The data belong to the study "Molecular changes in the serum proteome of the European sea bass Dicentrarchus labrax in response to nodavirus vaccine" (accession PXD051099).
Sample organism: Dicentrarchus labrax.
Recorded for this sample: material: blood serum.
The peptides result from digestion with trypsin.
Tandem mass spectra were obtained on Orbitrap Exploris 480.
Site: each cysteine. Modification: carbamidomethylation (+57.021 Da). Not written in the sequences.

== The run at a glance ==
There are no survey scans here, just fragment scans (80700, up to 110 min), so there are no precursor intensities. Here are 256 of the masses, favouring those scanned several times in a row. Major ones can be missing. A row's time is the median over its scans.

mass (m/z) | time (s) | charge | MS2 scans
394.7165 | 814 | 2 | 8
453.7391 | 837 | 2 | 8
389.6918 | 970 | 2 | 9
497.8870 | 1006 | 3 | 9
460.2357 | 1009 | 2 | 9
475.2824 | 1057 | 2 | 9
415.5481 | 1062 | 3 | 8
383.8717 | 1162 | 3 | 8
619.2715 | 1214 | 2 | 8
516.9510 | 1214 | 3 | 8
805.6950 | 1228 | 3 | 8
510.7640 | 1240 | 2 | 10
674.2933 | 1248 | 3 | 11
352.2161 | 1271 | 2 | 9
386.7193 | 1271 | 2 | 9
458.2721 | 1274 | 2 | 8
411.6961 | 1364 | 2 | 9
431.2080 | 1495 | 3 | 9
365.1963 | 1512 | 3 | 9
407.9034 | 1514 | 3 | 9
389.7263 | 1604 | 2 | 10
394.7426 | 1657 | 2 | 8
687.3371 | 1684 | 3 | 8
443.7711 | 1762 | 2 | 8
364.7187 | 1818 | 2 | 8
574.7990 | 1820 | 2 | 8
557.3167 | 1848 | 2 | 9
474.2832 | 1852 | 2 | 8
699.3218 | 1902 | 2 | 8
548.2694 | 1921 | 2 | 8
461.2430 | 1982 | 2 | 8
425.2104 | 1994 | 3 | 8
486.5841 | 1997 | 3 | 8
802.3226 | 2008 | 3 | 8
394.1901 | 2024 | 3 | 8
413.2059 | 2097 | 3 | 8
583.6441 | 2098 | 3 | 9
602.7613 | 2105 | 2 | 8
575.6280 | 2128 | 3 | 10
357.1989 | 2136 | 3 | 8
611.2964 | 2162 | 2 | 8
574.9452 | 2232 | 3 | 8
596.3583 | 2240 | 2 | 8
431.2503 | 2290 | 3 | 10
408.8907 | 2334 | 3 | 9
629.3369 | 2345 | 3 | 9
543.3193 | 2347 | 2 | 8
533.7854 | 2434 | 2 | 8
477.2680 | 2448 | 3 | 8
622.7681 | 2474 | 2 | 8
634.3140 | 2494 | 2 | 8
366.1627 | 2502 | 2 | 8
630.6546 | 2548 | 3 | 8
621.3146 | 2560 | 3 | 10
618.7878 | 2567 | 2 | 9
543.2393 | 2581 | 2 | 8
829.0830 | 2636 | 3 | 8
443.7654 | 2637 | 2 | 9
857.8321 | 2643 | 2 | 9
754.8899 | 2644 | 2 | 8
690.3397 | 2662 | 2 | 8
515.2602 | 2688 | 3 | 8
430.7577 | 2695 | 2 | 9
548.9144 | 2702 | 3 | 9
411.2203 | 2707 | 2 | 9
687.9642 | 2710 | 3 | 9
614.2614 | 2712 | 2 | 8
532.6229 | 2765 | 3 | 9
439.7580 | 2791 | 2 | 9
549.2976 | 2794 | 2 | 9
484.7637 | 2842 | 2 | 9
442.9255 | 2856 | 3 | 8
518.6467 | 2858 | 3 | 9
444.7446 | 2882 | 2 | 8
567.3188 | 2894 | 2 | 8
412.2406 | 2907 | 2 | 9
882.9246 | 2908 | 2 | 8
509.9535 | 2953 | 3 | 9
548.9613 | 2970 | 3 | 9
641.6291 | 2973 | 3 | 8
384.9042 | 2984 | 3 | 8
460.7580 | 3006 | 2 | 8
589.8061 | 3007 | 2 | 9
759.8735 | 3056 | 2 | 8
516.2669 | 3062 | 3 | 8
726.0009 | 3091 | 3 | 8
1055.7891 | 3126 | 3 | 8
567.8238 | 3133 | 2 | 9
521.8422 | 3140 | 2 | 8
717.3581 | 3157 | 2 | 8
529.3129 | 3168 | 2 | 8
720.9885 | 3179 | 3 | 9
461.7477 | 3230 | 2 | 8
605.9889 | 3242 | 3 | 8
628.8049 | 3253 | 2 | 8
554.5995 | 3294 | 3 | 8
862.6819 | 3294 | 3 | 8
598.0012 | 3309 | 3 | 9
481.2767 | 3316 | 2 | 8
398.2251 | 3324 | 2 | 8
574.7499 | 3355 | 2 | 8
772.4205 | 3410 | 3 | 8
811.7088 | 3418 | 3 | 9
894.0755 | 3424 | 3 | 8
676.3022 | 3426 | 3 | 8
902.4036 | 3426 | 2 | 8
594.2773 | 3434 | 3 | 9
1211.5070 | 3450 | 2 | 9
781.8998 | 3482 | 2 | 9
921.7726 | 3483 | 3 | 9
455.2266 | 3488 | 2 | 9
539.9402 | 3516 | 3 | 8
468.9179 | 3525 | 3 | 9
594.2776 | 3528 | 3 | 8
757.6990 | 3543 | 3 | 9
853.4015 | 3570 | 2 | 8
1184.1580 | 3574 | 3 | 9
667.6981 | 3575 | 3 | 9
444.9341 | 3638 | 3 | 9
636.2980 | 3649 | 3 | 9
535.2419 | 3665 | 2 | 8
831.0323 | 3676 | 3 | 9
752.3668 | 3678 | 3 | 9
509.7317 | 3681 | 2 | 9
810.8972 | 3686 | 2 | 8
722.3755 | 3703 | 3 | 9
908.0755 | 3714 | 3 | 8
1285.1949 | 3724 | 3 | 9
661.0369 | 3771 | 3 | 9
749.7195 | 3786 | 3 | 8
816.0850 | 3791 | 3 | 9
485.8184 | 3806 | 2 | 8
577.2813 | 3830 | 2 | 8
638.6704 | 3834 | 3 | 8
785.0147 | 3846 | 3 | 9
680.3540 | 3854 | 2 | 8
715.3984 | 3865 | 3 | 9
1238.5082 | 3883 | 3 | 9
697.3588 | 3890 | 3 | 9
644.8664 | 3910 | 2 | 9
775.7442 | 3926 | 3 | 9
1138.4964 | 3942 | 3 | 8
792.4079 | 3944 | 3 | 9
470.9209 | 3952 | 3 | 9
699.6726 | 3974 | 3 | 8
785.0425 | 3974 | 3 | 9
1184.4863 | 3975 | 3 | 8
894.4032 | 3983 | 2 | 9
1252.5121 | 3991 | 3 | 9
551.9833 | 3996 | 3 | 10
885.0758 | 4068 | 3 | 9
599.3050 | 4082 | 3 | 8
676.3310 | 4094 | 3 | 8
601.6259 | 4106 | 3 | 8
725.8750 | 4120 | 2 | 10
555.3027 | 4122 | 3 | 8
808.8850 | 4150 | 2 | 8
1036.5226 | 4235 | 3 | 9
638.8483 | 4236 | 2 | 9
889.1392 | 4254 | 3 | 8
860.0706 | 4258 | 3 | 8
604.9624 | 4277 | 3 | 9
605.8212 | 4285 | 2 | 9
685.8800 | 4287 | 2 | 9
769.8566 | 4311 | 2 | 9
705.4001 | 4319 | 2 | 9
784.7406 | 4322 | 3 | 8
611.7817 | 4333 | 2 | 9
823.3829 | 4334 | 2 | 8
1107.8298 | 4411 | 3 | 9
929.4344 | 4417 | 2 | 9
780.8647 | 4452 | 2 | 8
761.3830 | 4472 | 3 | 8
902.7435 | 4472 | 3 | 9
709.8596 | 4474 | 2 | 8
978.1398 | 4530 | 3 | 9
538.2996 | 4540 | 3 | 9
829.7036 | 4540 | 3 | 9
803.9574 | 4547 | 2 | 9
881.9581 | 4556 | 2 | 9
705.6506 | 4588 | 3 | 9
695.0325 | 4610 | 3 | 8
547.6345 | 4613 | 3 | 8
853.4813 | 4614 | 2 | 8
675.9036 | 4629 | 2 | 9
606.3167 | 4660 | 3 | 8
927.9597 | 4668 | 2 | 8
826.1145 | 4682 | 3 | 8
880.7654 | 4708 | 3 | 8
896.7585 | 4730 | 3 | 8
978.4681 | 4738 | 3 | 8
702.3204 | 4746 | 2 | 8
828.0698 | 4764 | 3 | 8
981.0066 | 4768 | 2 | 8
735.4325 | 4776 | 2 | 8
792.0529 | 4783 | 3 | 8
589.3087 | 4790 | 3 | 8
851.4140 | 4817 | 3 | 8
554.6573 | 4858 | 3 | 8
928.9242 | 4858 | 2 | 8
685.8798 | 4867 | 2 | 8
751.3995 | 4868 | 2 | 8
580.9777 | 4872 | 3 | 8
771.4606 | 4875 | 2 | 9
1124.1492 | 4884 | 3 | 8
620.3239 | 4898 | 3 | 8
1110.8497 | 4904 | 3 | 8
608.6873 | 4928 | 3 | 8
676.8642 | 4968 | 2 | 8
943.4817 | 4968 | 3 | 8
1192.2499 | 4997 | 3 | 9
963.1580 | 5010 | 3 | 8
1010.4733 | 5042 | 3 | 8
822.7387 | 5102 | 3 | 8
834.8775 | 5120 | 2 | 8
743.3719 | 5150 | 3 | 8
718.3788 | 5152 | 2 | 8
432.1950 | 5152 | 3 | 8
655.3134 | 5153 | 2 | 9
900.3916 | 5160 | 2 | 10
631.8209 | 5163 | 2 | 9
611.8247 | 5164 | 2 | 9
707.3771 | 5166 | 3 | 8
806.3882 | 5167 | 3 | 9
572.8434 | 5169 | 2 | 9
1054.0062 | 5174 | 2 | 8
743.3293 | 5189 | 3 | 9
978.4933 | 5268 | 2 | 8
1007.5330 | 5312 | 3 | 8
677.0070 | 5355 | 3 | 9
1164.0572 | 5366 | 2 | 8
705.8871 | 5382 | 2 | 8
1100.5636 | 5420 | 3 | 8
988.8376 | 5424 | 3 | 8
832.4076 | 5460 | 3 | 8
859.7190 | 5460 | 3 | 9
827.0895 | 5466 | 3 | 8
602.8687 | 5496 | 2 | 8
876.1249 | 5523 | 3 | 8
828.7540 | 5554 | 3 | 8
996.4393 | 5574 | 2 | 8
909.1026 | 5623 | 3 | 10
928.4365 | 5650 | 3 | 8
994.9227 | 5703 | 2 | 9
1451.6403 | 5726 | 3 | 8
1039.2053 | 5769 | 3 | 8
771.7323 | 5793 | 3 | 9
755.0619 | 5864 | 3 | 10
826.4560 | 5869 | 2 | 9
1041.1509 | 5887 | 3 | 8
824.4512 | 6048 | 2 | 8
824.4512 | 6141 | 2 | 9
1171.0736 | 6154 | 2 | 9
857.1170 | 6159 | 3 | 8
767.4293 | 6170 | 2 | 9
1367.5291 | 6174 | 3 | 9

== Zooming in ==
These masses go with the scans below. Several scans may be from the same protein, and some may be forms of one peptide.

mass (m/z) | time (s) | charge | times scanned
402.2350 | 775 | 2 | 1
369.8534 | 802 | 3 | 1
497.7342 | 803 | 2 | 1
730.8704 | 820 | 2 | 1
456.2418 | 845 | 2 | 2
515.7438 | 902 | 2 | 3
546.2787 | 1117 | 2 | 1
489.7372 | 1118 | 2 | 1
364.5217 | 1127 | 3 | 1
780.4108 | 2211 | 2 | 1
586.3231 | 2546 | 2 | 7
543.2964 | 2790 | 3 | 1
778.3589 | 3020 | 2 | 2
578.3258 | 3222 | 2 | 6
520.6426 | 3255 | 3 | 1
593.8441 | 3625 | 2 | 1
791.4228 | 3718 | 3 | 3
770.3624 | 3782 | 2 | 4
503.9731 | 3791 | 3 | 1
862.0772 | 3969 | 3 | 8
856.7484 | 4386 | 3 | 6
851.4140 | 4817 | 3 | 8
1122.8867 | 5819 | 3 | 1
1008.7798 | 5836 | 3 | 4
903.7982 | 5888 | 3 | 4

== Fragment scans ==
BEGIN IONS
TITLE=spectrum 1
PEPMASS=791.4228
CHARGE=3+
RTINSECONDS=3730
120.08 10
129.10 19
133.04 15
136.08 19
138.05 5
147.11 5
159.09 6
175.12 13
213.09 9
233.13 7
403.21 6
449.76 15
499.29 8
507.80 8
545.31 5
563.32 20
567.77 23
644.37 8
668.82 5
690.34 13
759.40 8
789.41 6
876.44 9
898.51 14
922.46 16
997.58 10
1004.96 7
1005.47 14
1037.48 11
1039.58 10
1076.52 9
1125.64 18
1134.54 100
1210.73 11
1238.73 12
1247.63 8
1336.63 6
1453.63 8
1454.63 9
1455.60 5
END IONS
Peptide: RKNVITADVQIPDYDVEAGLR
Estimated probability: 99%
Source protein: Vitellogenin domain-containing protein (apobb.1, A0A8C4GX89)
Annotation:
mz,ion
136.08,Imm-Y
175.12,y1+
213.09,int PD
449.76,b8++
499.29,b9++
545.31,y5+
563.32,b10++
567.77,y10++
644.37,y6+
759.40,y7+
898.51,b8+
922.46,y8+
997.58,b9+
1037.48,y9+
1125.64,b10+
1134.54,y10+
1210.73,a11+
1238.73,b11+
1247.63,y11+
Another precursor seems to contribute: VEQLKQELAPYAESVDSEALR, charge 3, m/z 792.41; its peaks: y6+ 690.34, y7+ 789.41, y8+ 876.44, b9+ 1039.58, y10+ 1076.52, y12+ 1336.63

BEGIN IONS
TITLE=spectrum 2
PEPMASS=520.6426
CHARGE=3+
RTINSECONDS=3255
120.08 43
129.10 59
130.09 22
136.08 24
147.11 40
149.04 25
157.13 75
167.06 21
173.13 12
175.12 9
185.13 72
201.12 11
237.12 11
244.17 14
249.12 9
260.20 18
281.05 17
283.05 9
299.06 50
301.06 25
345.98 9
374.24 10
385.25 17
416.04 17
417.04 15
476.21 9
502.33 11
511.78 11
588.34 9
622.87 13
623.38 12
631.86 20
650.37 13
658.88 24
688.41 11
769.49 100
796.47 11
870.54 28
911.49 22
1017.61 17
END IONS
Peptide: IALSGTFTPGIKGGLK
Estimated probability: 99%
Source protein: Vitellogenin domain-containing protein (apobb.1, A0A8C4GX89)
Annotation:
mz,ion
120.08,Imm-F
129.10,y1-H2O+
130.09,y1-NH3+
147.11,y1+
157.13,a2+
173.13,int LS-CO
185.13,b2+
201.12,int LS
249.12,int TF
260.20,y2+
374.24,y4+
502.33,y5+
588.34,y12++
631.86,y13++
769.49,y8+
870.54,y9+
1017.61,y10+

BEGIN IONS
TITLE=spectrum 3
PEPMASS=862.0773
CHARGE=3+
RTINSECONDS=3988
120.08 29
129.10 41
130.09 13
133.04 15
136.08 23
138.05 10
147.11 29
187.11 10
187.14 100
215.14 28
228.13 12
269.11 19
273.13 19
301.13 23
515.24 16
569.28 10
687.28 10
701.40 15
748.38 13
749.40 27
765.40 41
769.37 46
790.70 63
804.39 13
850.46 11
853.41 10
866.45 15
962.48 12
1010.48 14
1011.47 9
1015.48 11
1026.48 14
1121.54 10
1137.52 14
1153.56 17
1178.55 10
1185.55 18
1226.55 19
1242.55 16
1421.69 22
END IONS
Peptide: TIPPMVM(ox)DKVDVSECTPVFAGM(ox)K
Estimated probability: 45%
Other contenders: TIPPM(ox)VMDKVDVSECTPVFAGM(ox)K 40%
The site of the modification is ambiguous.
Source protein: Vitellogenin domain-containing protein (apobb.1, A0A8C4GX89)
Annotation (top candidate):
mz,ion
120.08,Imm-F
129.10,y1-H2O+
130.09,y1-NH3+
133.04,Imm-C(cam)
147.11,y1+
187.14,a2+
215.14,b2+
569.28,y5+
687.28,int PPMVM(ox)D
701.40,y7-CH4SO+
748.38,y7-NH3+
765.40,y7+
790.70,y21+++
866.45,y8+
962.48,y9-CH4SO+
1026.48,y9+
1137.52,y10-H2O+
1178.55,y11-CH4SO+
1185.55,y21++
1242.55,y11+

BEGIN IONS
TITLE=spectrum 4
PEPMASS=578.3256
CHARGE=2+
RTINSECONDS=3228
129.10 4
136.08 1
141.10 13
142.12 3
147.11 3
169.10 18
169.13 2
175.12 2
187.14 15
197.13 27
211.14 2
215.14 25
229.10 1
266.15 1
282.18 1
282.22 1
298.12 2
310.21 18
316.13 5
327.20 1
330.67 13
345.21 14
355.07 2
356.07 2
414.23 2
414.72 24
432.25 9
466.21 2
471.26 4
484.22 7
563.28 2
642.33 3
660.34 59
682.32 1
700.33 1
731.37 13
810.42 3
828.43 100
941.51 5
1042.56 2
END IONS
Peptide: LTIPAPMSPTK
Estimated probability: 99%
Source protein: Vitellogenin domain-containing protein (apobb.1, A0A8C4GX89)
Annotation:
mz,ion
129.10,y1-H2O+
141.10,int PA-CO
147.11,y1+
169.10,int PA
187.14,a2+
197.13,b2-H2O+
211.14,int IP
215.14,b2+
229.10,int PM
266.15,int PAP
282.18,int IPA
298.12,int PMS-H2O
310.21,b3-H2O+
316.13,int PMS
327.20,y3-H2O+
330.67,y6++
345.21,y3+
414.23,y4-H2O+
414.72,y8++
432.25,y4+
471.26,y9++
484.22,int PAPMS
563.28,y5+
642.33,y6-H2O+
660.34,y6+
731.37,y7+
810.42,y8-H2O+
828.43,y8+
941.51,y9+
1042.56,y10+

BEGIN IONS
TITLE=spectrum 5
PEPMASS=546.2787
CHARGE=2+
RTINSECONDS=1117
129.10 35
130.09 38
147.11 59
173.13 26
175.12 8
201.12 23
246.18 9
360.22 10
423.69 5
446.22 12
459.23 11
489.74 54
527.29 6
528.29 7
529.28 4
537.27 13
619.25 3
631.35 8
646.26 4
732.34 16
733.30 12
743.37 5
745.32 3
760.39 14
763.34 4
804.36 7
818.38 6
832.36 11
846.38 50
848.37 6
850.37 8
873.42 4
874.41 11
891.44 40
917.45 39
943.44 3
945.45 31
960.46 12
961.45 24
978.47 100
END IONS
Peptide: ISMERDNVK
Estimated probability: 99%
Source protein: Vitellogenin domain-containing protein (apobb.1, A0A8C4GX89)
Annotation:
mz,ion
129.10,y1-H2O+
130.09,y1-NH3+
147.11,y1+
173.13,a2+
201.12,b2+
246.18,y2+
360.22,y3+
423.69,b7++
446.22,y7++
489.74,y8++
537.27,precursor-H2O++
631.35,y5+
732.34,b6+
743.37,y6-NH3+
760.39,y6+
818.38,a7+
846.38,b7+
873.42,y7-H2O+
874.41,y7-NH3+
891.44,y7+
917.45,a8+
945.45,b8+
960.46,y8-H2O+
961.45,y8-NH3+
978.47,y8+

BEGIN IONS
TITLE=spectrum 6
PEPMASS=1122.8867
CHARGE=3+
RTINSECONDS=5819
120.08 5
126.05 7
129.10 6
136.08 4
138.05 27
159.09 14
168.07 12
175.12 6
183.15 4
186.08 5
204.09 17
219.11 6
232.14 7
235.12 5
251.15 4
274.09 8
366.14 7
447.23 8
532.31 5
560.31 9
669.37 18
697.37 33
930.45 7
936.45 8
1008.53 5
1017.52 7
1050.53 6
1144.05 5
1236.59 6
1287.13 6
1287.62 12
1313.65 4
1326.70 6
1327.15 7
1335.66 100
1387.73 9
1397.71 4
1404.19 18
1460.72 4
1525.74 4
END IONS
Peptide: FAVELHPTGEVTEYTATVAYELLREGEEGR
Estimated probability: 90%
Source protein: Vitellogenin domain-containing protein (apobb.1, A0A8C4GX89)
Annotation:
mz,ion
120.08,Imm-F
136.08,Imm-Y
175.12,y1+
219.11,b2+
232.14,y2+
235.12,int HP
251.15,int LH
447.23,b4+
532.31,a5+
560.31,b5+
669.37,a6+
697.37,b6+
1236.59,y22++
1287.13,y23++
1287.62,y23++ iso1
1327.15,y24-NH3++
1335.66,y24++
1404.19,y25++
1460.72,y26++

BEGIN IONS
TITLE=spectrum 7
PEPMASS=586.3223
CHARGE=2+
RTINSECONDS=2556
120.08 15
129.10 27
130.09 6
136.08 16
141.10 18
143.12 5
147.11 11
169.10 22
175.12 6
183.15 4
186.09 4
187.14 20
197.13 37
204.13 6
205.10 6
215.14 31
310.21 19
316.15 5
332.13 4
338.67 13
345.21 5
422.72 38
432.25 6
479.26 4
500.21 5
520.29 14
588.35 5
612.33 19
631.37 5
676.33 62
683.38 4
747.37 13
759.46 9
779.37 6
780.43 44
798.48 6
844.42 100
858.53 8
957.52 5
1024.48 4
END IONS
Relative to scan 4, this peptide measures about 15.99 Da heavier. Recurring here: that scan's b2+, y1+, y3+ and y4+. Moved by the same mass, divided by the ion's charge: scan 4's y6+ to 676.33, y6++ to 338.67, y7+ to 747.37, y8+ to 844.42, y8++ to 422.72.
Peptide: LTIPAPM(ox)SPTK
Estimated probability: 99%
Source protein: Vitellogenin domain-containing protein (apobb.1, A0A8C4GX89)
Annotation:
mz,ion
129.10,y1-H2O+
130.09,y1-NH3+
141.10,int PA-CO
147.11,y1+
169.10,int PA
187.14,a2+
197.13,b2-H2O+
215.14,b2+
310.21,b3-H2O+
332.13,int PM(ox)S
338.67,y6++
345.21,y3+
422.72,y8++
432.25,y4+
479.26,y9++
612.33,y6-CH4SO+
676.33,y6+
683.38,y7-CH4SO+
747.37,y7+
780.43,y8-CH4SO+
844.42,y8+

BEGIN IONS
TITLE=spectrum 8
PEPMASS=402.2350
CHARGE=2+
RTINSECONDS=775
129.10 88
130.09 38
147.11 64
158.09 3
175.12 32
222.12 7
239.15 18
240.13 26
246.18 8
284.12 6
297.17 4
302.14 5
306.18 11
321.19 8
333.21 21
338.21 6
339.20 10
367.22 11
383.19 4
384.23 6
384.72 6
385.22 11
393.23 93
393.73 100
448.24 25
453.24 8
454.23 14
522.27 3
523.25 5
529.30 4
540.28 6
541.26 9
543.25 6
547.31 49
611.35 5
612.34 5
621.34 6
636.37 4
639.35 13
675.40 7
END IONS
Peptide: QKVDSVK
Estimated probability: 99%
Source protein: Vitellogenin domain-containing protein (apobb.1, A0A8C4GX89)
Annotation:
mz,ion
129.10,y1-H2O+
130.09,y1-NH3+
147.11,y1+
239.15,b2-H2O+
240.13,b2-NH3+
246.18,y2+
284.12,int VDS-H2O
302.14,int VDS
333.21,y3+
338.21,y6++
339.20,b3-NH3+
393.23,precursor-H2O++
393.73,precursor-NH3++
448.24,y4+
453.24,b4-H2O+
454.23,b4-NH3+
529.30,y5-H2O+
540.28,b5-H2O+
541.26,b5-NH3+
547.31,y5+
639.35,b6-H2O+
675.40,y6+

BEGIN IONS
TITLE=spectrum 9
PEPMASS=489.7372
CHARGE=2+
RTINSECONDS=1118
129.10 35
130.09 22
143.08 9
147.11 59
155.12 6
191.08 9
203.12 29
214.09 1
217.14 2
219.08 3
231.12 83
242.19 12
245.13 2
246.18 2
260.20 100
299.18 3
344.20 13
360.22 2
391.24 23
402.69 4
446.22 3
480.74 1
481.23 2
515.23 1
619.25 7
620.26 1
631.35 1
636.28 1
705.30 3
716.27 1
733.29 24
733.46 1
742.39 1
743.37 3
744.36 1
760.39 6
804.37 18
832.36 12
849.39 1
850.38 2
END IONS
Compared with scan 5, the neutral mass is about 113.08 Da lighter. The peaks in common include scan 5's y1+, y2+, y3+, y5+, y6+ and y7++. Moved by the same mass: that scan's b6+ to 619.25 (b5+ here), b7+ to 733.29 (b6+ here), b8+ to 832.36 (b7+ here).
Peptide: SMERDNVK
Estimated probability: 99%
Source protein: Vitellogenin domain-containing protein (apobb.1, A0A8C4GX89)
Annotation:
mz,ion
129.10,y1-H2O+
130.09,y1-NH3+
147.11,y1+
191.08,a2+
219.08,b2+
246.18,y2+
360.22,y3+
446.22,y7++
480.74,precursor-H2O++
481.23,precursor-NH3++
619.25,b5+
631.35,y5+
705.30,a6+
716.27,b6-NH3+
733.29,b6+
742.39,y6-H2O+
743.37,y6-NH3+
760.39,y6+
804.37,a7+
832.36,b7+

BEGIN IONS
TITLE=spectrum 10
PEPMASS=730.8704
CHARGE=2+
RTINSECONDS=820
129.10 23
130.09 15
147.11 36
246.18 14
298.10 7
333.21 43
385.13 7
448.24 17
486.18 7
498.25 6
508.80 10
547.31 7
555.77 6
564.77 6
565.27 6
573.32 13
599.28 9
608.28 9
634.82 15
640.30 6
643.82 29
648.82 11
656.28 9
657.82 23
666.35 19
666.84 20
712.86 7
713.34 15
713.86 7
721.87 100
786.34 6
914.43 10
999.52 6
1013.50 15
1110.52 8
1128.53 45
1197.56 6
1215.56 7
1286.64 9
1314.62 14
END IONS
Compared with scan 8, this peptide measures about 657.27 Da heavier. Recurring here: that scan's y1+, y2+, y3+, y4+ and y5+.
Peptide: EGEEGRQKVDSVK
Estimated probability: 99%
Source protein: Vitellogenin domain-containing protein (apobb.1, A0A8C4GX89)
Annotation:
mz,ion
129.10,y1-H2O+
130.09,y1-NH3+
147.11,y1+
246.18,y2+
298.10,b3-H2O+
333.21,y3+
448.24,y4+
498.25,b9-H2O++
508.80,y9++
547.31,y5+
555.77,b10-H2O++
564.77,b10++
565.27,b10++ iso1
573.32,y10++
599.28,b11-H2O++
608.28,b11++
648.82,b12-H2O++
657.82,b12++
666.35,y12++
721.87,precursor-H2O++
786.34,b7+
914.43,b8+
1013.50,b9+
1110.52,b10-H2O+
1128.53,b10+
1197.56,b11-H2O+
1215.56,b11+
1286.64,a12+
1314.62,b12+

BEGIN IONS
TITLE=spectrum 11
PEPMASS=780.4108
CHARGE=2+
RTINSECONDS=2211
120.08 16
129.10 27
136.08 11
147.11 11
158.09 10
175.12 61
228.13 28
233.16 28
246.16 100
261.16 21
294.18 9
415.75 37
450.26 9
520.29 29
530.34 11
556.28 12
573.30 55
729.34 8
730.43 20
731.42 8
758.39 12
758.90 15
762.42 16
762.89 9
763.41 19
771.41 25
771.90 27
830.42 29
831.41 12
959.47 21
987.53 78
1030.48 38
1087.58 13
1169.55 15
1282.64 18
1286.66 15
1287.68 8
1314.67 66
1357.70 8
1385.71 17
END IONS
Peptide: FILRAEGAEPTEAR
Estimated probability: 90%
Source protein: Vitellogenin domain-containing protein (apobb.1, A0A8C4GX89)
Annotation:
mz,ion
120.08,Imm-F
158.09,y1-NH3+
175.12,y1+
233.16,a2+
246.16,y2+
261.16,b2+
530.34,b4+
556.28,y5-NH3+
573.30,y5+
771.41,precursor-H2O++
771.90,precursor-NH3++
987.53,b9+
1030.48,y10+
1169.55,y11-NH3+
1282.64,y12-NH3+
1314.67,b12+
1385.71,b13+

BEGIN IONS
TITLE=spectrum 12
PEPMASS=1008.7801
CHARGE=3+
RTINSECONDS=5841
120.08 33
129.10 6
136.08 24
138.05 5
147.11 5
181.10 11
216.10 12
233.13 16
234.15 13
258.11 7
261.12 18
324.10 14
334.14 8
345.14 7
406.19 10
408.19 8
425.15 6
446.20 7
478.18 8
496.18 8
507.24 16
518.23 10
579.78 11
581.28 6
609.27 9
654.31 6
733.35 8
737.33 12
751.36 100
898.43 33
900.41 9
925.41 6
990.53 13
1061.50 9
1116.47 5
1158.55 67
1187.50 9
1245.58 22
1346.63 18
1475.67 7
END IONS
Peptide: YCTALQYTDAFSQETSPYFPFTGDSK
Estimated probability: 99%
Source protein: Vitellogenin domain-containing protein (apobb.1, A0A8C4GX89)
Annotation:
mz,ion
120.08,Imm-F
129.10,y1-H2O+
136.08,Imm-Y
147.11,y1+
216.10,int SQ
233.13,int PY-CO
234.15,y2+
258.11,int QE
261.12,int PY
324.10,b2+
334.14,int DAF
345.14,int SQE
406.19,y4+
408.19,int PYF
425.15,b3+
478.18,b4-H2O+
496.18,b4+
507.24,y5+
518.23,int PFTGD
579.78,y10++
581.28,a5+
609.27,b5+
654.31,y6+
733.35,y7-H2O+
737.33,b6+
751.36,y7+
898.43,y8+
1061.50,y9+
1116.47,b9+
1158.55,y10+
1187.50,b10+
1245.58,y11+
1346.63,y12+
1475.67,y13+

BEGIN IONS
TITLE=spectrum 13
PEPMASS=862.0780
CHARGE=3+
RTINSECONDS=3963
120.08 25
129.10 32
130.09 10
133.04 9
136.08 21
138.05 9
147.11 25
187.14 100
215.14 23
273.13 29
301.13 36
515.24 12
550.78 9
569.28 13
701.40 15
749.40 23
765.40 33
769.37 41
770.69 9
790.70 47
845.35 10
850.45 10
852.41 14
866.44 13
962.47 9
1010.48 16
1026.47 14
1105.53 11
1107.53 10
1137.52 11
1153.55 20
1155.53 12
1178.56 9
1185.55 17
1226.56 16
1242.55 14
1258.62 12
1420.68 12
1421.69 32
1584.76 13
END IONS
Peptide: TIPPMVM(ox)DKVDVSECTPVFAGM(ox)K
Estimated probability: 45%
Other contenders: TIPPM(ox)VMDKVDVSECTPVFAGM(ox)K 40%
The site of the modification is ambiguous.
Source protein: Vitellogenin domain-containing protein (apobb.1, A0A8C4GX89)
Annotation (top candidate):
mz,ion
120.08,Imm-F
129.10,y1-H2O+
130.09,y1-NH3+
133.04,Imm-C(cam)
147.11,y1+
187.14,a2+
215.14,b2+
569.28,y5+
701.40,y7-CH4SO+
765.40,y7+
790.70,y21+++
866.44,y8+
1026.47,y9+
1137.52,y10-H2O+
1153.55,y21-CH4SO++
1178.56,y11-CH4SO+
1185.55,y21++
1242.55,y11+

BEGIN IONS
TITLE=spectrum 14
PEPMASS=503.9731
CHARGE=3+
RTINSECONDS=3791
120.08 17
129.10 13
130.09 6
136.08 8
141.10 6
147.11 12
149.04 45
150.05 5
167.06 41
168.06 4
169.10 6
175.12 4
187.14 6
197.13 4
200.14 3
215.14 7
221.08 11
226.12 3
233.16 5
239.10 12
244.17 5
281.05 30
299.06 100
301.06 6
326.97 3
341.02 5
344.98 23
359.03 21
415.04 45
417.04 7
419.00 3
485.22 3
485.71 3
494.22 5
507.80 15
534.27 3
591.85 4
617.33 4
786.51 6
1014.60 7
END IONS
Against scan 4, this peptide measures about 354.26 Da heavier. Recurring here: that scan's b2+ and y1+. Shifted by that mass, divided by the ion's charge: that scan's y4+ to 786.51 (y7+ here), y6+ to 1014.60 (y9+ here), y6++ to 507.80 (y9++ here), y8++ to 591.85 (y11++ here).
Peptide: LTIPAPMSPTKLIK
Estimated probability: 90%
Source protein: Vitellogenin domain-containing protein (apobb.1, A0A8C4GX89)
Annotation:
mz,ion
129.10,y1-H2O+
130.09,y1-NH3+
147.11,y1+
187.14,y3++
197.13,b2-H2O+
215.14,b2+
507.80,y9++
591.85,y11++
786.51,y7+
1014.60,y9+

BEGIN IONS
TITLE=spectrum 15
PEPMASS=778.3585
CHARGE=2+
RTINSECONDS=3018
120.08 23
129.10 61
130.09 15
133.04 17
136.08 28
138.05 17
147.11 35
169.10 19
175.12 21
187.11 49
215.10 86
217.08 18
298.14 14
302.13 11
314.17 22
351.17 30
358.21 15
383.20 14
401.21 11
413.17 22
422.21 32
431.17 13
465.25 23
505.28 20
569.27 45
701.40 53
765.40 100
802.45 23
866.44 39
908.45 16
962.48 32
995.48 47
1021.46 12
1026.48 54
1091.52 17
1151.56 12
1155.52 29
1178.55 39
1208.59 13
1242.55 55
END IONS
Peptide: VDVSECTPVFAGM(ox)K
Estimated probability: 99%
Source protein: Vitellogenin domain-containing protein (apobb.1, A0A8C4GX89)
Annotation:
mz,ion
120.08,Imm-F
129.10,y1-H2O+
130.09,y1-NH3+
133.04,Imm-C(cam)
147.11,y1+
187.11,a2+
215.10,b2+
217.08,int SE
302.13,int DVS
314.17,b3+
351.17,y3+
358.21,y4-CH4SO+
401.21,b4+
422.21,y4+
431.17,int DVSE
505.28,y5-CH4SO+
569.27,y5+
701.40,y7-CH4SO+
765.40,y7+
802.45,y8-CH4SO+
866.44,y8+
962.48,y9-CH4SO+
1026.48,y9+
1091.52,y10-CH4SO+
1155.52,y10+
1178.55,y11-CH4SO+
1242.55,y11+

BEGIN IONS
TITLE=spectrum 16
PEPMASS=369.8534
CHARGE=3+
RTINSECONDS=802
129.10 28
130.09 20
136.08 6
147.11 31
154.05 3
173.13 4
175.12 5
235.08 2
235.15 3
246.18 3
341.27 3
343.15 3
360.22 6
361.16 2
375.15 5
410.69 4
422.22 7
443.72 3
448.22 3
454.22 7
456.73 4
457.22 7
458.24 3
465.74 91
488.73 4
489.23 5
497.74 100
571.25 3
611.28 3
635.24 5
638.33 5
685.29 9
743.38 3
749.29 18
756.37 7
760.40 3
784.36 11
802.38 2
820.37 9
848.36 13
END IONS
Relative to scan 5, this peptide measures about 16.00 Da heavier. Recurring here: that scan's y1+, y2+, y3+ and y6+. Moved by the same mass, divided by the ion's charge: scan 5's y7++ to 454.22, y8++ to 497.74.
Peptide: ISM(ox)ERDNVK
Estimated probability: 99%
Source protein: Vitellogenin domain-containing protein (apobb.1, A0A8C4GX89)
Annotation:
mz,ion
129.10,y1-H2O+
130.09,y1-NH3+
147.11,y1+
173.13,a2+
235.08,int SM(ox)
246.18,y2+
360.22,y3+
422.22,y7-CH4SO++
454.22,y7++
465.74,y8-CH4SO++
488.73,y8-H2O++
489.23,y8-NH3++
497.74,y8++
760.40,y6+

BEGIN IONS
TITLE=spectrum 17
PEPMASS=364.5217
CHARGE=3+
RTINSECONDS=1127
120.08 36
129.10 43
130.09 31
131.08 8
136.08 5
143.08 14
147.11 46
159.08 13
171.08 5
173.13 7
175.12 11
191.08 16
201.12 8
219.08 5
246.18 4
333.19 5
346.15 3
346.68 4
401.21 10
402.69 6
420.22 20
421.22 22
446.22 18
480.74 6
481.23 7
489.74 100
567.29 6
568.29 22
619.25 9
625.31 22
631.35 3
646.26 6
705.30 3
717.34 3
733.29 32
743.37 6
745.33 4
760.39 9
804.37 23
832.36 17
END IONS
Same neutral mass as scan 5, in a different charge state and at about the same time. The peaks in common include scan 5's b2+, y1+, y2+, y5+, y6+, y7++ and y8++.
Peptide: ISMERDNVK
Estimated probability: 99%
Source protein: Vitellogenin domain-containing protein (apobb.1, A0A8C4GX89)
Annotation:
mz,ion
129.10,y1-H2O+
130.09,y1-NH3+
147.11,y1+
173.13,a2+
201.12,b2+
246.18,y2+
446.22,y7++
480.74,y8-H2O++
481.23,y8-NH3++
489.74,y8++
631.35,y5+
743.37,y6-NH3+
760.39,y6+

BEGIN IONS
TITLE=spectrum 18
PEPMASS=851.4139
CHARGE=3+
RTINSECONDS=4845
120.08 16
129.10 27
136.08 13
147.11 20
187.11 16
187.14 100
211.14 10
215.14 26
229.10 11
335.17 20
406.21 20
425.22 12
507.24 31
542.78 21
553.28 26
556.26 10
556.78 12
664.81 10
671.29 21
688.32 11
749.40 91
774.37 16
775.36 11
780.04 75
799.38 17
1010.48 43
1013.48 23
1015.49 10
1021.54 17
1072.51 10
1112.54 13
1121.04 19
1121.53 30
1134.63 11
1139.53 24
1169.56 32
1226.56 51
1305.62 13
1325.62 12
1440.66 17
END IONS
Peptide: TIPPMVMDKVDVSECTPVFAGMK
Estimated probability: 99%
Source protein: Vitellogenin domain-containing protein (apobb.1, A0A8C4GX89)
Annotation:
mz,ion
120.08,Imm-F
129.10,y1-H2O+
147.11,y1+
187.14,a2+
211.14,int IP
215.14,b2+
229.10,int PM
335.17,y3+
406.21,y4+
425.22,int PPMV
553.28,y5+
556.26,int PPMVM
671.29,int PPMVMD
749.40,y7+
780.04,y21+++
1010.48,y9+
1072.51,y19++
1121.04,y20++
1121.53,y20++ iso1
1139.53,y10+
1169.56,y21++
1226.56,y11+
1325.62,y12+
1440.66,y13+

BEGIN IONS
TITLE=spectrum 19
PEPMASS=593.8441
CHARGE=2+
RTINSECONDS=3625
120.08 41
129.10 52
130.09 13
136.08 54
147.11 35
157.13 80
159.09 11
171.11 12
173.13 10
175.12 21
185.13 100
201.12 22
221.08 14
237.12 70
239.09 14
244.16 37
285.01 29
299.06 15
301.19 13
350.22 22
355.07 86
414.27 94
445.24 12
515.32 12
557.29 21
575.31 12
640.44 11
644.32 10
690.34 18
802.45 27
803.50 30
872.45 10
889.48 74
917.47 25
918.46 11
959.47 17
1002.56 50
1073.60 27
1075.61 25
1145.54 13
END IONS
Against scan 2, the neutral mass is about 373.23 Da lighter. Recurring here: that scan's b2+ and y1+. Shifted by that mass, divided by the ion's charge: scan 2's y13++ to 445.24 (y9++ here).
Peptide: IALSGT(-h2o)FTPGIK
Estimated probability: 80%
Source protein: Vitellogenin domain-containing protein (apobb.1, A0A8C4GX89), if the peptide is right
Annotation:
mz,ion
120.08,Imm-F
129.10,y1-H2O+
130.09,y1-NH3+
147.11,y1+
157.13,a2+
171.11,int GI
173.13,int LS-CO
185.13,b2+
201.12,int LS
414.27,y4+
445.24,y9++
515.32,y5+
802.45,y8+
872.45,y9-NH3+
889.48,y9+
1002.56,y10+
1073.60,y11+

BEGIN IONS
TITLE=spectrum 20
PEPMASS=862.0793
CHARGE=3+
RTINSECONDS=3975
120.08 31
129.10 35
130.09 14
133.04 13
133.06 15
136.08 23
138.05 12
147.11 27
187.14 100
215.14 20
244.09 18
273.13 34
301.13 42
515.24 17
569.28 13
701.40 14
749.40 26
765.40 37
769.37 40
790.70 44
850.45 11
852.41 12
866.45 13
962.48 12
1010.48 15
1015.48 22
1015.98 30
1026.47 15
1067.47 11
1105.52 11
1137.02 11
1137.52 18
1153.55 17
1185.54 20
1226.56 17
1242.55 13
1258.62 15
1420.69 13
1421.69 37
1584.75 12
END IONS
Peptide: TIPPMVM(ox)DKVDVSECTPVFAGM(ox)K
Estimated probability: 50%
Other contenders: TIPPM(ox)VMDKVDVSECTPVFAGM(ox)K 40%
The site of the modification is ambiguous.
Source protein: Vitellogenin domain-containing protein (apobb.1, A0A8C4GX89)
Annotation (top candidate):
mz,ion
120.08,Imm-F
129.10,y1-H2O+
130.09,y1-NH3+
133.04,Imm-C(cam)
147.11,y1+
187.14,a2+
215.14,b2+
569.28,y5+
701.40,y7-CH4SO+
765.40,y7+
790.70,y21+++
866.45,y8+
962.48,y9-CH4SO+
1026.47,y9+
1137.02,y20++
1137.52,y10-H2O+
1153.55,y21-CH4SO++
1185.54,y21++
1242.55,y11+

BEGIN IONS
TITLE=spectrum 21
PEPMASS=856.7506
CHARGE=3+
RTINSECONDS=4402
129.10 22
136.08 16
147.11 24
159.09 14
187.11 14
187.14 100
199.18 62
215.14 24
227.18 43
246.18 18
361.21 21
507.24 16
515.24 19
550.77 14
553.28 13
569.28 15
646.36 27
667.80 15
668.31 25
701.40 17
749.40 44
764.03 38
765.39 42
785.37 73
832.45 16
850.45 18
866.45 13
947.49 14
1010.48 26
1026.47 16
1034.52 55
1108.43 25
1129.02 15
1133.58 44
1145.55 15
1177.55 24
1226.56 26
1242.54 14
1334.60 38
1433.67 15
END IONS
Peptide: TIPPMVM(ox)DKVDVSECTPVFAGMK
Estimated probability: 45%
Other contenders: TIPPM(ox)VMDKVDVSECTPVFAGMK 35%; TIPPMVMDKVDVSECTPVFAGM(ox)K 5%
The site of the modification is ambiguous.
Source protein: Vitellogenin domain-containing protein (apobb.1, A0A8C4GX89)
Annotation (top candidate):
mz,ion
129.10,y1-H2O+
147.11,y1+
187.14,a2+
215.14,b2+
553.28,y5+
749.40,y7+
785.37,y21+++
850.45,y8+
1010.48,y9+
1129.02,y20++
1145.55,y21-CH4SO++
1177.55,y21++
1226.56,y11+

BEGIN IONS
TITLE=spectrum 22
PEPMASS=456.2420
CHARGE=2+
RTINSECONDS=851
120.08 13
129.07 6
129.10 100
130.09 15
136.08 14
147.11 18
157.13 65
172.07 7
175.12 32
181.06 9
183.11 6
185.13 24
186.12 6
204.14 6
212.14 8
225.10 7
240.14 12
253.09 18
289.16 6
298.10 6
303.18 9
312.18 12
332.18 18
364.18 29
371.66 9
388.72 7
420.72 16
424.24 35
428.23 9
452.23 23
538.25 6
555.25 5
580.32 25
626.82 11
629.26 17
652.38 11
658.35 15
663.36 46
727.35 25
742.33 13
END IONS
Peptide: AIM(ox)KYNR
Estimated probability: 99%
Source protein: Vitellogenin domain-containing protein (apobb.1, A0A8C4GX89)
Annotation:
mz,ion
136.08,Imm-Y
157.13,a2+
175.12,y1+
185.13,b2+
289.16,y2+
332.18,y5-CH4SO++
364.18,y5++
388.72,y6-CH4SO++
420.72,y6++
424.24,precursor-CH4SO++
452.23,y3+
580.32,y4+
663.36,y5-CH4SO+
727.35,y5+

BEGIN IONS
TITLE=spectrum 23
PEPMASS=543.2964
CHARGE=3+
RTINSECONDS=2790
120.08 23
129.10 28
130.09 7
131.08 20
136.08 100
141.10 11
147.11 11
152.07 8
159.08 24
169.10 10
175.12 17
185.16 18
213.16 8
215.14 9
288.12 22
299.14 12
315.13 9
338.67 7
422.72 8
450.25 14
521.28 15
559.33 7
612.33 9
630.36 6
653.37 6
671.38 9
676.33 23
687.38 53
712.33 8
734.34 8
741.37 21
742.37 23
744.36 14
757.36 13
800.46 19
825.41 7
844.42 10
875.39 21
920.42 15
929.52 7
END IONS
Against scan 7, this peptide measures about 456.24 Da heavier. Shared peaks include that scan's y1+, y6+, y6++, y8+ and y8++. Moved by the same mass: scan 7's b2+ to 671.38 (b6+ here).
Peptide: DNVKLTIPAPM(ox)SPTK
Estimated probability: 80%
Source protein: Vitellogenin domain-containing protein (apobb.1, A0A8C4GX89), if the peptide is right
Annotation:
mz,ion
129.10,y1-H2O+
130.09,y1-NH3+
147.11,y1+
338.67,y6++
422.72,y8++
612.33,y6-CH4SO+
653.37,b6-H2O+
671.38,b6+
676.33,y6+
844.42,y8+
Another precursor seems to contribute: SAEIGAEALAR, charge 2, m/z 544.29; its peaks: b2+ 159.08, y1+ 175.12, b3+ 288.12, y6+ 630.36, y7+ 687.38, y8+ 800.46

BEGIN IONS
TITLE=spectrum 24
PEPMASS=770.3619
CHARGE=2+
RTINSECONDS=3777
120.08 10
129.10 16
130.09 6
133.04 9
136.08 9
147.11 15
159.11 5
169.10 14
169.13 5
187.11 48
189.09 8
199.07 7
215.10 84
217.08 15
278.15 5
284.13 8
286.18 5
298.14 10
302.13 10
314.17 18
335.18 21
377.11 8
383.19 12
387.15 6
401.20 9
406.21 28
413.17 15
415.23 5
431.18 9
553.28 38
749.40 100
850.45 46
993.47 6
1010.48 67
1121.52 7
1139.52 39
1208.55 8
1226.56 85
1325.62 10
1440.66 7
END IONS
Against scan 15, this peptide measures about 15.99 Da lighter. Recurring here: that scan's b2+, b3+, b4+ and y1+. Shifted by that mass: that scan's y3+ to 335.18, y4+ to 406.21, y5+ to 553.28, y7+ to 749.40, y8+ to 850.45.
Peptide: VDVSECTPVFAGMK
Estimated probability: 99%
Source protein: Vitellogenin domain-containing protein (apobb.1, A0A8C4GX89)
Annotation:
mz,ion
120.08,Imm-F
129.10,y1-H2O+
130.09,y1-NH3+
133.04,Imm-C(cam)
147.11,y1+
187.11,a2+
189.09,int SE-CO
199.07,int SE-H2O
215.10,b2+
217.08,int SE
278.15,y2+
284.13,int DVS-H2O
286.18,a3+
302.13,int DVS
314.17,b3+
335.18,y3+
377.11,int SEC
383.19,b4-H2O+
401.20,b4+
406.21,y4+
415.23,int PVFA
431.18,int DVSE
553.28,y5+
749.40,y7+
850.45,y8+
1010.48,y9+
1121.52,y10-H2O+
1139.52,y10+
1208.55,y11-H2O+
1226.56,y11+
1325.62,y12+
1440.66,y13+

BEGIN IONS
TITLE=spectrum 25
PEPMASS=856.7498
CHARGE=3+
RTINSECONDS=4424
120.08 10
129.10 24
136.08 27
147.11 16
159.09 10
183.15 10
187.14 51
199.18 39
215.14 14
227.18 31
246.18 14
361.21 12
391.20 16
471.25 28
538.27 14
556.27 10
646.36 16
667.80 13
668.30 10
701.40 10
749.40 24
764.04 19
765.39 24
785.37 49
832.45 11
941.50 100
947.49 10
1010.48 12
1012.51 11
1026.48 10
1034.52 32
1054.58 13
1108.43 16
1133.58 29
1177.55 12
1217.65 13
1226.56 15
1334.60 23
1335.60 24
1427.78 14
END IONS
Compared with scan 18, the neutral mass is about 16.01 Da heavier. Recurring here: scan 18's b2+, y1+, y7+, y9+ and y11+. Shifted by that mass, divided by the ion's charge: that scan's y21++ to 1177.55, y21+++ to 785.37.
Peptide: TIPPM(ox)VMDKVDVSECTPVFAGMK
Estimated probability: 80%
Other contenders: TIPPMVM(ox)DKVDVSECTPVFAGMK 10%
The site of the modification is ambiguous.
Source protein: Vitellogenin domain-containing protein (apobb.1, A0A8C4GX89)
Annotation (top candidate):
mz,ion
120.08,Imm-F
129.10,y1-H2O+
147.11,y1+
187.14,a2+
215.14,b2+
538.27,b5-H2O+
556.27,b5+
749.40,y7+
785.37,y21+++
1010.48,y9+
1177.55,y21++
1226.56,y11+

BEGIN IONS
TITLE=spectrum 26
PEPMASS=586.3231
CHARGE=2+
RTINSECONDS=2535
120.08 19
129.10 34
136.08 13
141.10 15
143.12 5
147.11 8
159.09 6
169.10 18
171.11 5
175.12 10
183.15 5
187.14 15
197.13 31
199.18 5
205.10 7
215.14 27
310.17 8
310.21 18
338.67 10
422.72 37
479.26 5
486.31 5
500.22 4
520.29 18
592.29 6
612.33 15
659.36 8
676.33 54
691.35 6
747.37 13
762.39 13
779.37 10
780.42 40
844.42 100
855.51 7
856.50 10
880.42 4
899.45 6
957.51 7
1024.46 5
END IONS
The same precursor as scan 7 and at about the same time. Shared peaks include scan 7's b2+, y1+, y6+, y6++, y7+, y8+, y8++ and y9++.
Peptide: LTIPAPM(ox)SPTK
Estimated probability: 99%
Source protein: Vitellogenin domain-containing protein (apobb.1, A0A8C4GX89)
Annotation:
mz,ion
129.10,y1-H2O+
141.10,int PA-CO
147.11,y1+
169.10,int PA
187.14,a2+
197.13,b2-H2O+
215.14,b2+
310.21,b3-H2O+
338.67,y6++
422.72,y8++
479.26,y9++
500.22,int PAPM(ox)S
612.33,y6-CH4SO+
676.33,y6+
747.37,y7+
780.42,y8-CH4SO+
844.42,y8+
957.51,y9+

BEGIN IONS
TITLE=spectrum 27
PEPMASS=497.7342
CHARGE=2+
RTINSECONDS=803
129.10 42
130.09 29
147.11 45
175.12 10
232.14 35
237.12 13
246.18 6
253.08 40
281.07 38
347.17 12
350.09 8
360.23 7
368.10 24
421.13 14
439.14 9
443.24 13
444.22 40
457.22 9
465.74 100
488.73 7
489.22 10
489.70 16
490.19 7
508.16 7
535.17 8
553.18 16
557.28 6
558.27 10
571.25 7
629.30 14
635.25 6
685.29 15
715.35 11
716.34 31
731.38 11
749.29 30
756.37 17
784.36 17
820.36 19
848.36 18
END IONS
Against scan 9, the neutral mass is about 15.99 Da heavier. Shared peaks include that scan's y1+, y2+ and y3+. Shifted by that mass: scan 9's b5+ to 635.25, b6+ to 749.29, b7+ to 848.36.
Peptide: SM(ox)ERDNVK
Estimated probability: 55%
Source protein: Vitellogenin domain-containing protein (apobb.1, A0A8C4GX89), if the peptide is right
Annotation:
mz,ion
129.10,y1-H2O+
130.09,y1-NH3+
147.11,y1+
246.18,y2+
360.23,y3+
465.74,precursor-CH4SO++
488.73,precursor-H2O++
489.22,precursor-NH3++
571.25,b5-CH4SO+
635.25,b5+
685.29,b6-CH4SO+
749.29,b6+
784.36,b7-CH4SO+
820.36,a7+
848.36,b7+

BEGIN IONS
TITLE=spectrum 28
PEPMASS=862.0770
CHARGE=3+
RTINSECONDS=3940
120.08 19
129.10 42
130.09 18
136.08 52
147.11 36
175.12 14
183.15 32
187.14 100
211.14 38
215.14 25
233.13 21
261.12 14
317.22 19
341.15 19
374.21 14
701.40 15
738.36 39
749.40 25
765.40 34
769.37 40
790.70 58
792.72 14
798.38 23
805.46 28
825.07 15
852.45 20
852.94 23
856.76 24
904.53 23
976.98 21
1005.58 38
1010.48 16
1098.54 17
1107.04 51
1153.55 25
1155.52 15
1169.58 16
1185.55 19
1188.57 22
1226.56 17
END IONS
Compared with scan 18, this peptide measures about 31.99 Da heavier. The peaks in common include scan 18's b2+, y1+, y7+, y9+ and y11+. Shifted by that mass, divided by the ion's charge: that scan's y21++ to 1185.55, y21+++ to 790.70.
Peptide: TIPPM(ox)VM(ox)DKVDVSECTPVFAGMK
Estimated probability: 60%
Source protein: Vitellogenin domain-containing protein (apobb.1, A0A8C4GX89), if the peptide is right
Annotation:
mz,ion
120.08,Imm-F
129.10,y1-H2O+
130.09,y1-NH3+
147.11,y1+
187.14,a2+
215.14,b2+
749.40,y7+
790.70,y21+++
1010.48,y9+
1153.55,y21-CH4SO++
1185.55,y21++
1226.56,y11+

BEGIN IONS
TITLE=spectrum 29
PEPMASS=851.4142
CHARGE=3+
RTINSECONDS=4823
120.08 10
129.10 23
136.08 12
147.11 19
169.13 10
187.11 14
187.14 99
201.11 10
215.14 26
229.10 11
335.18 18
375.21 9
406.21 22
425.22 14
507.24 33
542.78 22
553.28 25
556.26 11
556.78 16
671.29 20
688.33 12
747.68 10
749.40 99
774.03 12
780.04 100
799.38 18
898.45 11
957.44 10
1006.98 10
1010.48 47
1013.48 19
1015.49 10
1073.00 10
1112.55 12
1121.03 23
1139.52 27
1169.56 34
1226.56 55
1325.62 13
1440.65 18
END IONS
The same precursor as scan 18 and at about the same time. The peaks in common include scan 18's y9+, y10+, y11+, y12+, y13+, y20++, y21++ and y21+++.
Peptide: TIPPMVMDKVDVSECTPVFAGMK
Estimated probability: 99%
Source protein: Vitellogenin domain-containing protein (apobb.1, A0A8C4GX89)
Annotation:
mz,ion
120.08,Imm-F
129.10,y1-H2O+
147.11,y1+
187.14,a2+
201.11,int PM-CO
215.14,b2+
229.10,int PM
335.18,y3+
375.21,y7++
406.21,y4+
425.22,int PPMV
553.28,y5+
556.26,int PPMVM
671.29,int PPMVMD
747.68,y20+++
749.40,y7+
780.04,y21+++
957.44,y17++
1006.98,y18++
1010.48,y9+
1121.03,y20++
1139.52,y10+
1169.56,y21++
1226.56,y11+
1325.62,y12+
1440.65,y13+

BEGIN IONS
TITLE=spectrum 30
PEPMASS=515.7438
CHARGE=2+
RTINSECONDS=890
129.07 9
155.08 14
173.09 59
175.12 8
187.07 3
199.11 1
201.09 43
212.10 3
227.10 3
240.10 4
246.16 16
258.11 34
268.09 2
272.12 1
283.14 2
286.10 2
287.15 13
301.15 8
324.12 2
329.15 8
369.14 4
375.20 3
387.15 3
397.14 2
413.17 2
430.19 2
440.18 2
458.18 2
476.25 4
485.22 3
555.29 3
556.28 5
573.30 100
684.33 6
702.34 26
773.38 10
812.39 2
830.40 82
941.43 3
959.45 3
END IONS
Relative to scan 11, this peptide measures about 529.33 Da lighter. Shared peaks include that scan's y1+, y2+ and y5+.
Peptide: AEGAEPTEAR
Estimated probability: 99%
Source protein: Vitellogenin domain-containing protein (apobb.1, A0A8C4GX89)
Annotation:
mz,ion
129.07,int GA
173.09,a2+
175.12,y1+
187.07,int EG
199.11,int PT
201.09,b2+
227.10,int EP
240.10,b3-H2O+
246.16,y2+
258.11,b3+
287.15,y5++
301.15,a4+
329.15,b4+
375.20,y3+
387.15,int EGAE
440.18,b5-H2O+
476.25,y4+
555.29,y5-H2O+
556.28,y5-NH3+
573.30,y5+
684.33,y6-H2O+
702.34,y6+
773.38,y7+
812.39,y8-H2O+
830.40,y8+
941.43,y9-H2O+
959.45,y9+

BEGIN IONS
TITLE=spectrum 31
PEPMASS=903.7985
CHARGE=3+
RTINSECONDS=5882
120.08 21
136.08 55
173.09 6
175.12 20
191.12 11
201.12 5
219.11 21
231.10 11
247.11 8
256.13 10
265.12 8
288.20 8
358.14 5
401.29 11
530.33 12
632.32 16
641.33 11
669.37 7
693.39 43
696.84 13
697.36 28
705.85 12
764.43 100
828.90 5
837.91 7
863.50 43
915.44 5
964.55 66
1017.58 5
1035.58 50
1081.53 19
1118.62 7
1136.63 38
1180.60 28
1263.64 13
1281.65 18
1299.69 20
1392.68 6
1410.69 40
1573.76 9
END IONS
Relative to scan 6, the neutral mass is about 657.26 Da lighter. Recurring here: scan 6's b2+, b6+ and y1+.
Peptide: FAVELHPTGEVTEYTATVAYELLR
Estimated probability: 99%
Source protein: Vitellogenin domain-containing protein (apobb.1, A0A8C4GX89)
Annotation:
mz,ion
120.08,Imm-F
136.08,Imm-Y
173.09,int TA
175.12,y1+
191.12,a2+
201.12,int VT
219.11,b2+
231.10,int TE
247.11,int YT-H2O
256.13,int PTG
265.12,int YT
288.20,y2+
401.29,y3+
530.33,y4+
632.32,b12-H2O++
641.33,b12++
669.37,a6+
693.39,y5+
696.84,b13-H2O++
697.36,b6+
705.85,b13++
764.43,y6+
828.90,b15-H2O++
837.91,b15++
863.50,y7+
964.55,y8+
1017.58,y9-H2O+
1035.58,y9+
1081.53,b10+
1118.62,y10-H2O+
1136.63,y10+
1180.60,b11+
1263.64,b12-H2O+
1281.65,b12+
1299.69,y11+
1392.68,b13-H2O+
1410.69,b13+
1573.76,b14+

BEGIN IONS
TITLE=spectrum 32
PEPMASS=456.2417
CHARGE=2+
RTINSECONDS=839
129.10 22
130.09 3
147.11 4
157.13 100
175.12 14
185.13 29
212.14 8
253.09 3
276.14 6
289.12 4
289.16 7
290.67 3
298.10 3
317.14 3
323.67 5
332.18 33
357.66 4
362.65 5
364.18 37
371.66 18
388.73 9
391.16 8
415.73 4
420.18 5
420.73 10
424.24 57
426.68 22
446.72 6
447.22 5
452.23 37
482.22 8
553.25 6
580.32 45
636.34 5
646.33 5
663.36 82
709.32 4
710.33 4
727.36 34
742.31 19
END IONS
Same precursor as scan 22 and at about the same time. Recurring here: that scan's b2+, y1+, y2+, y3+, y4+, y5+, y5++ and y6++.
Peptide: AIM(ox)KYNR
Estimated probability: 99%
Source protein: Vitellogenin domain-containing protein (apobb.1, A0A8C4GX89)
Annotation:
mz,ion
157.13,a2+
175.12,y1+
185.13,b2+
276.14,int M(ox)K
289.16,y2+
290.67,y4++
332.18,y5-CH4SO++
364.18,y5++
388.73,y6-CH4SO++
420.73,y6++
424.24,precursor-CH4SO++
452.23,y3+
580.32,y4+
663.36,y5-CH4SO+
710.33,y5-NH3+
727.36,y5+

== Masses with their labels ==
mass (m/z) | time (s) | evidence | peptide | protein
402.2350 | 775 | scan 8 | QKVDSVK | apobb.1
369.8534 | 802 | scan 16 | ISM(ox)ERDNVK | apobb.1
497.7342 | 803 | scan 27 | SM(ox)ERDNVK (uncertain) | apobb.1, if the peptide is right
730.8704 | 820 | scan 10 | EGEEGRQKVDSVK | apobb.1
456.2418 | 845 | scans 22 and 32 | AIM(ox)KYNR | apobb.1
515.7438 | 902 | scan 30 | AEGAEPTEAR | apobb.1
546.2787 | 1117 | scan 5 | ISMERDNVK | apobb.1
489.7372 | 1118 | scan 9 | SMERDNVK | apobb.1
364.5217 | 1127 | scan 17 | ISMERDNVK | apobb.1
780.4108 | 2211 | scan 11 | FILRAEGAEPTEAR | apobb.1
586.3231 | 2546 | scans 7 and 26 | LTIPAPM(ox)SPTK | apobb.1
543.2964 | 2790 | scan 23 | DNVKLTIPAPM(ox)SPTK (uncertain) | apobb.1, if the peptide is right
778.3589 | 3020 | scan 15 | VDVSECTPVFAGM(ox)K | apobb.1
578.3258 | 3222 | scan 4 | LTIPAPMSPTK | apobb.1
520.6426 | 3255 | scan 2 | IALSGTFTPGIKGGLK | apobb.1
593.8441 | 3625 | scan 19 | IALSGT(-h2o)FTPGIK (uncertain) | apobb.1, if the peptide is right
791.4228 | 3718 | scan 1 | RKNVITADVQIPDYDVEAGLR | apobb.1
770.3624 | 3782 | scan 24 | VDVSECTPVFAGMK | apobb.1
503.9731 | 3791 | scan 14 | LTIPAPMSPTKLIK | apobb.1
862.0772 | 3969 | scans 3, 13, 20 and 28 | TIPPM(ox)VM(ox)DKVDVSECTPVFAGMK (uncertain) | apobb.1, if the peptide is right
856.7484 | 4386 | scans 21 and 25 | TIPPM(ox)VMDKVDVSECTPVFAGMK (site uncertain) | apobb.1
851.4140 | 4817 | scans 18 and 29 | TIPPMVMDKVDVSECTPVFAGMK | apobb.1
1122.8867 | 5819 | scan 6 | FAVELHPTGEVTEYTATVAYELLREGEEGR | apobb.1
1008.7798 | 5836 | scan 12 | YCTALQYTDAFSQETSPYFPFTGDSK | apobb.1
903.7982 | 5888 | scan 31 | FAVELHPTGEVTEYTATVAYELLR | apobb.1

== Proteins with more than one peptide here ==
- Scans 1, 2, 3, 4, 5, 6, 7, 8, 9, 10, 11, 12, 13, 14, 15, 16, 17, 18, 20, 21, 22, 24, 25, 26, 29, 30, 31 and 32: 16 peptides of Vitellogenin domain-containing protein (apobb.1, A0A8C4GX89). These scans cover residues 822-837, 887-909 and 924-1051 of its 3807 residues. Scans 19, 23, 27 and 28 may belong here too.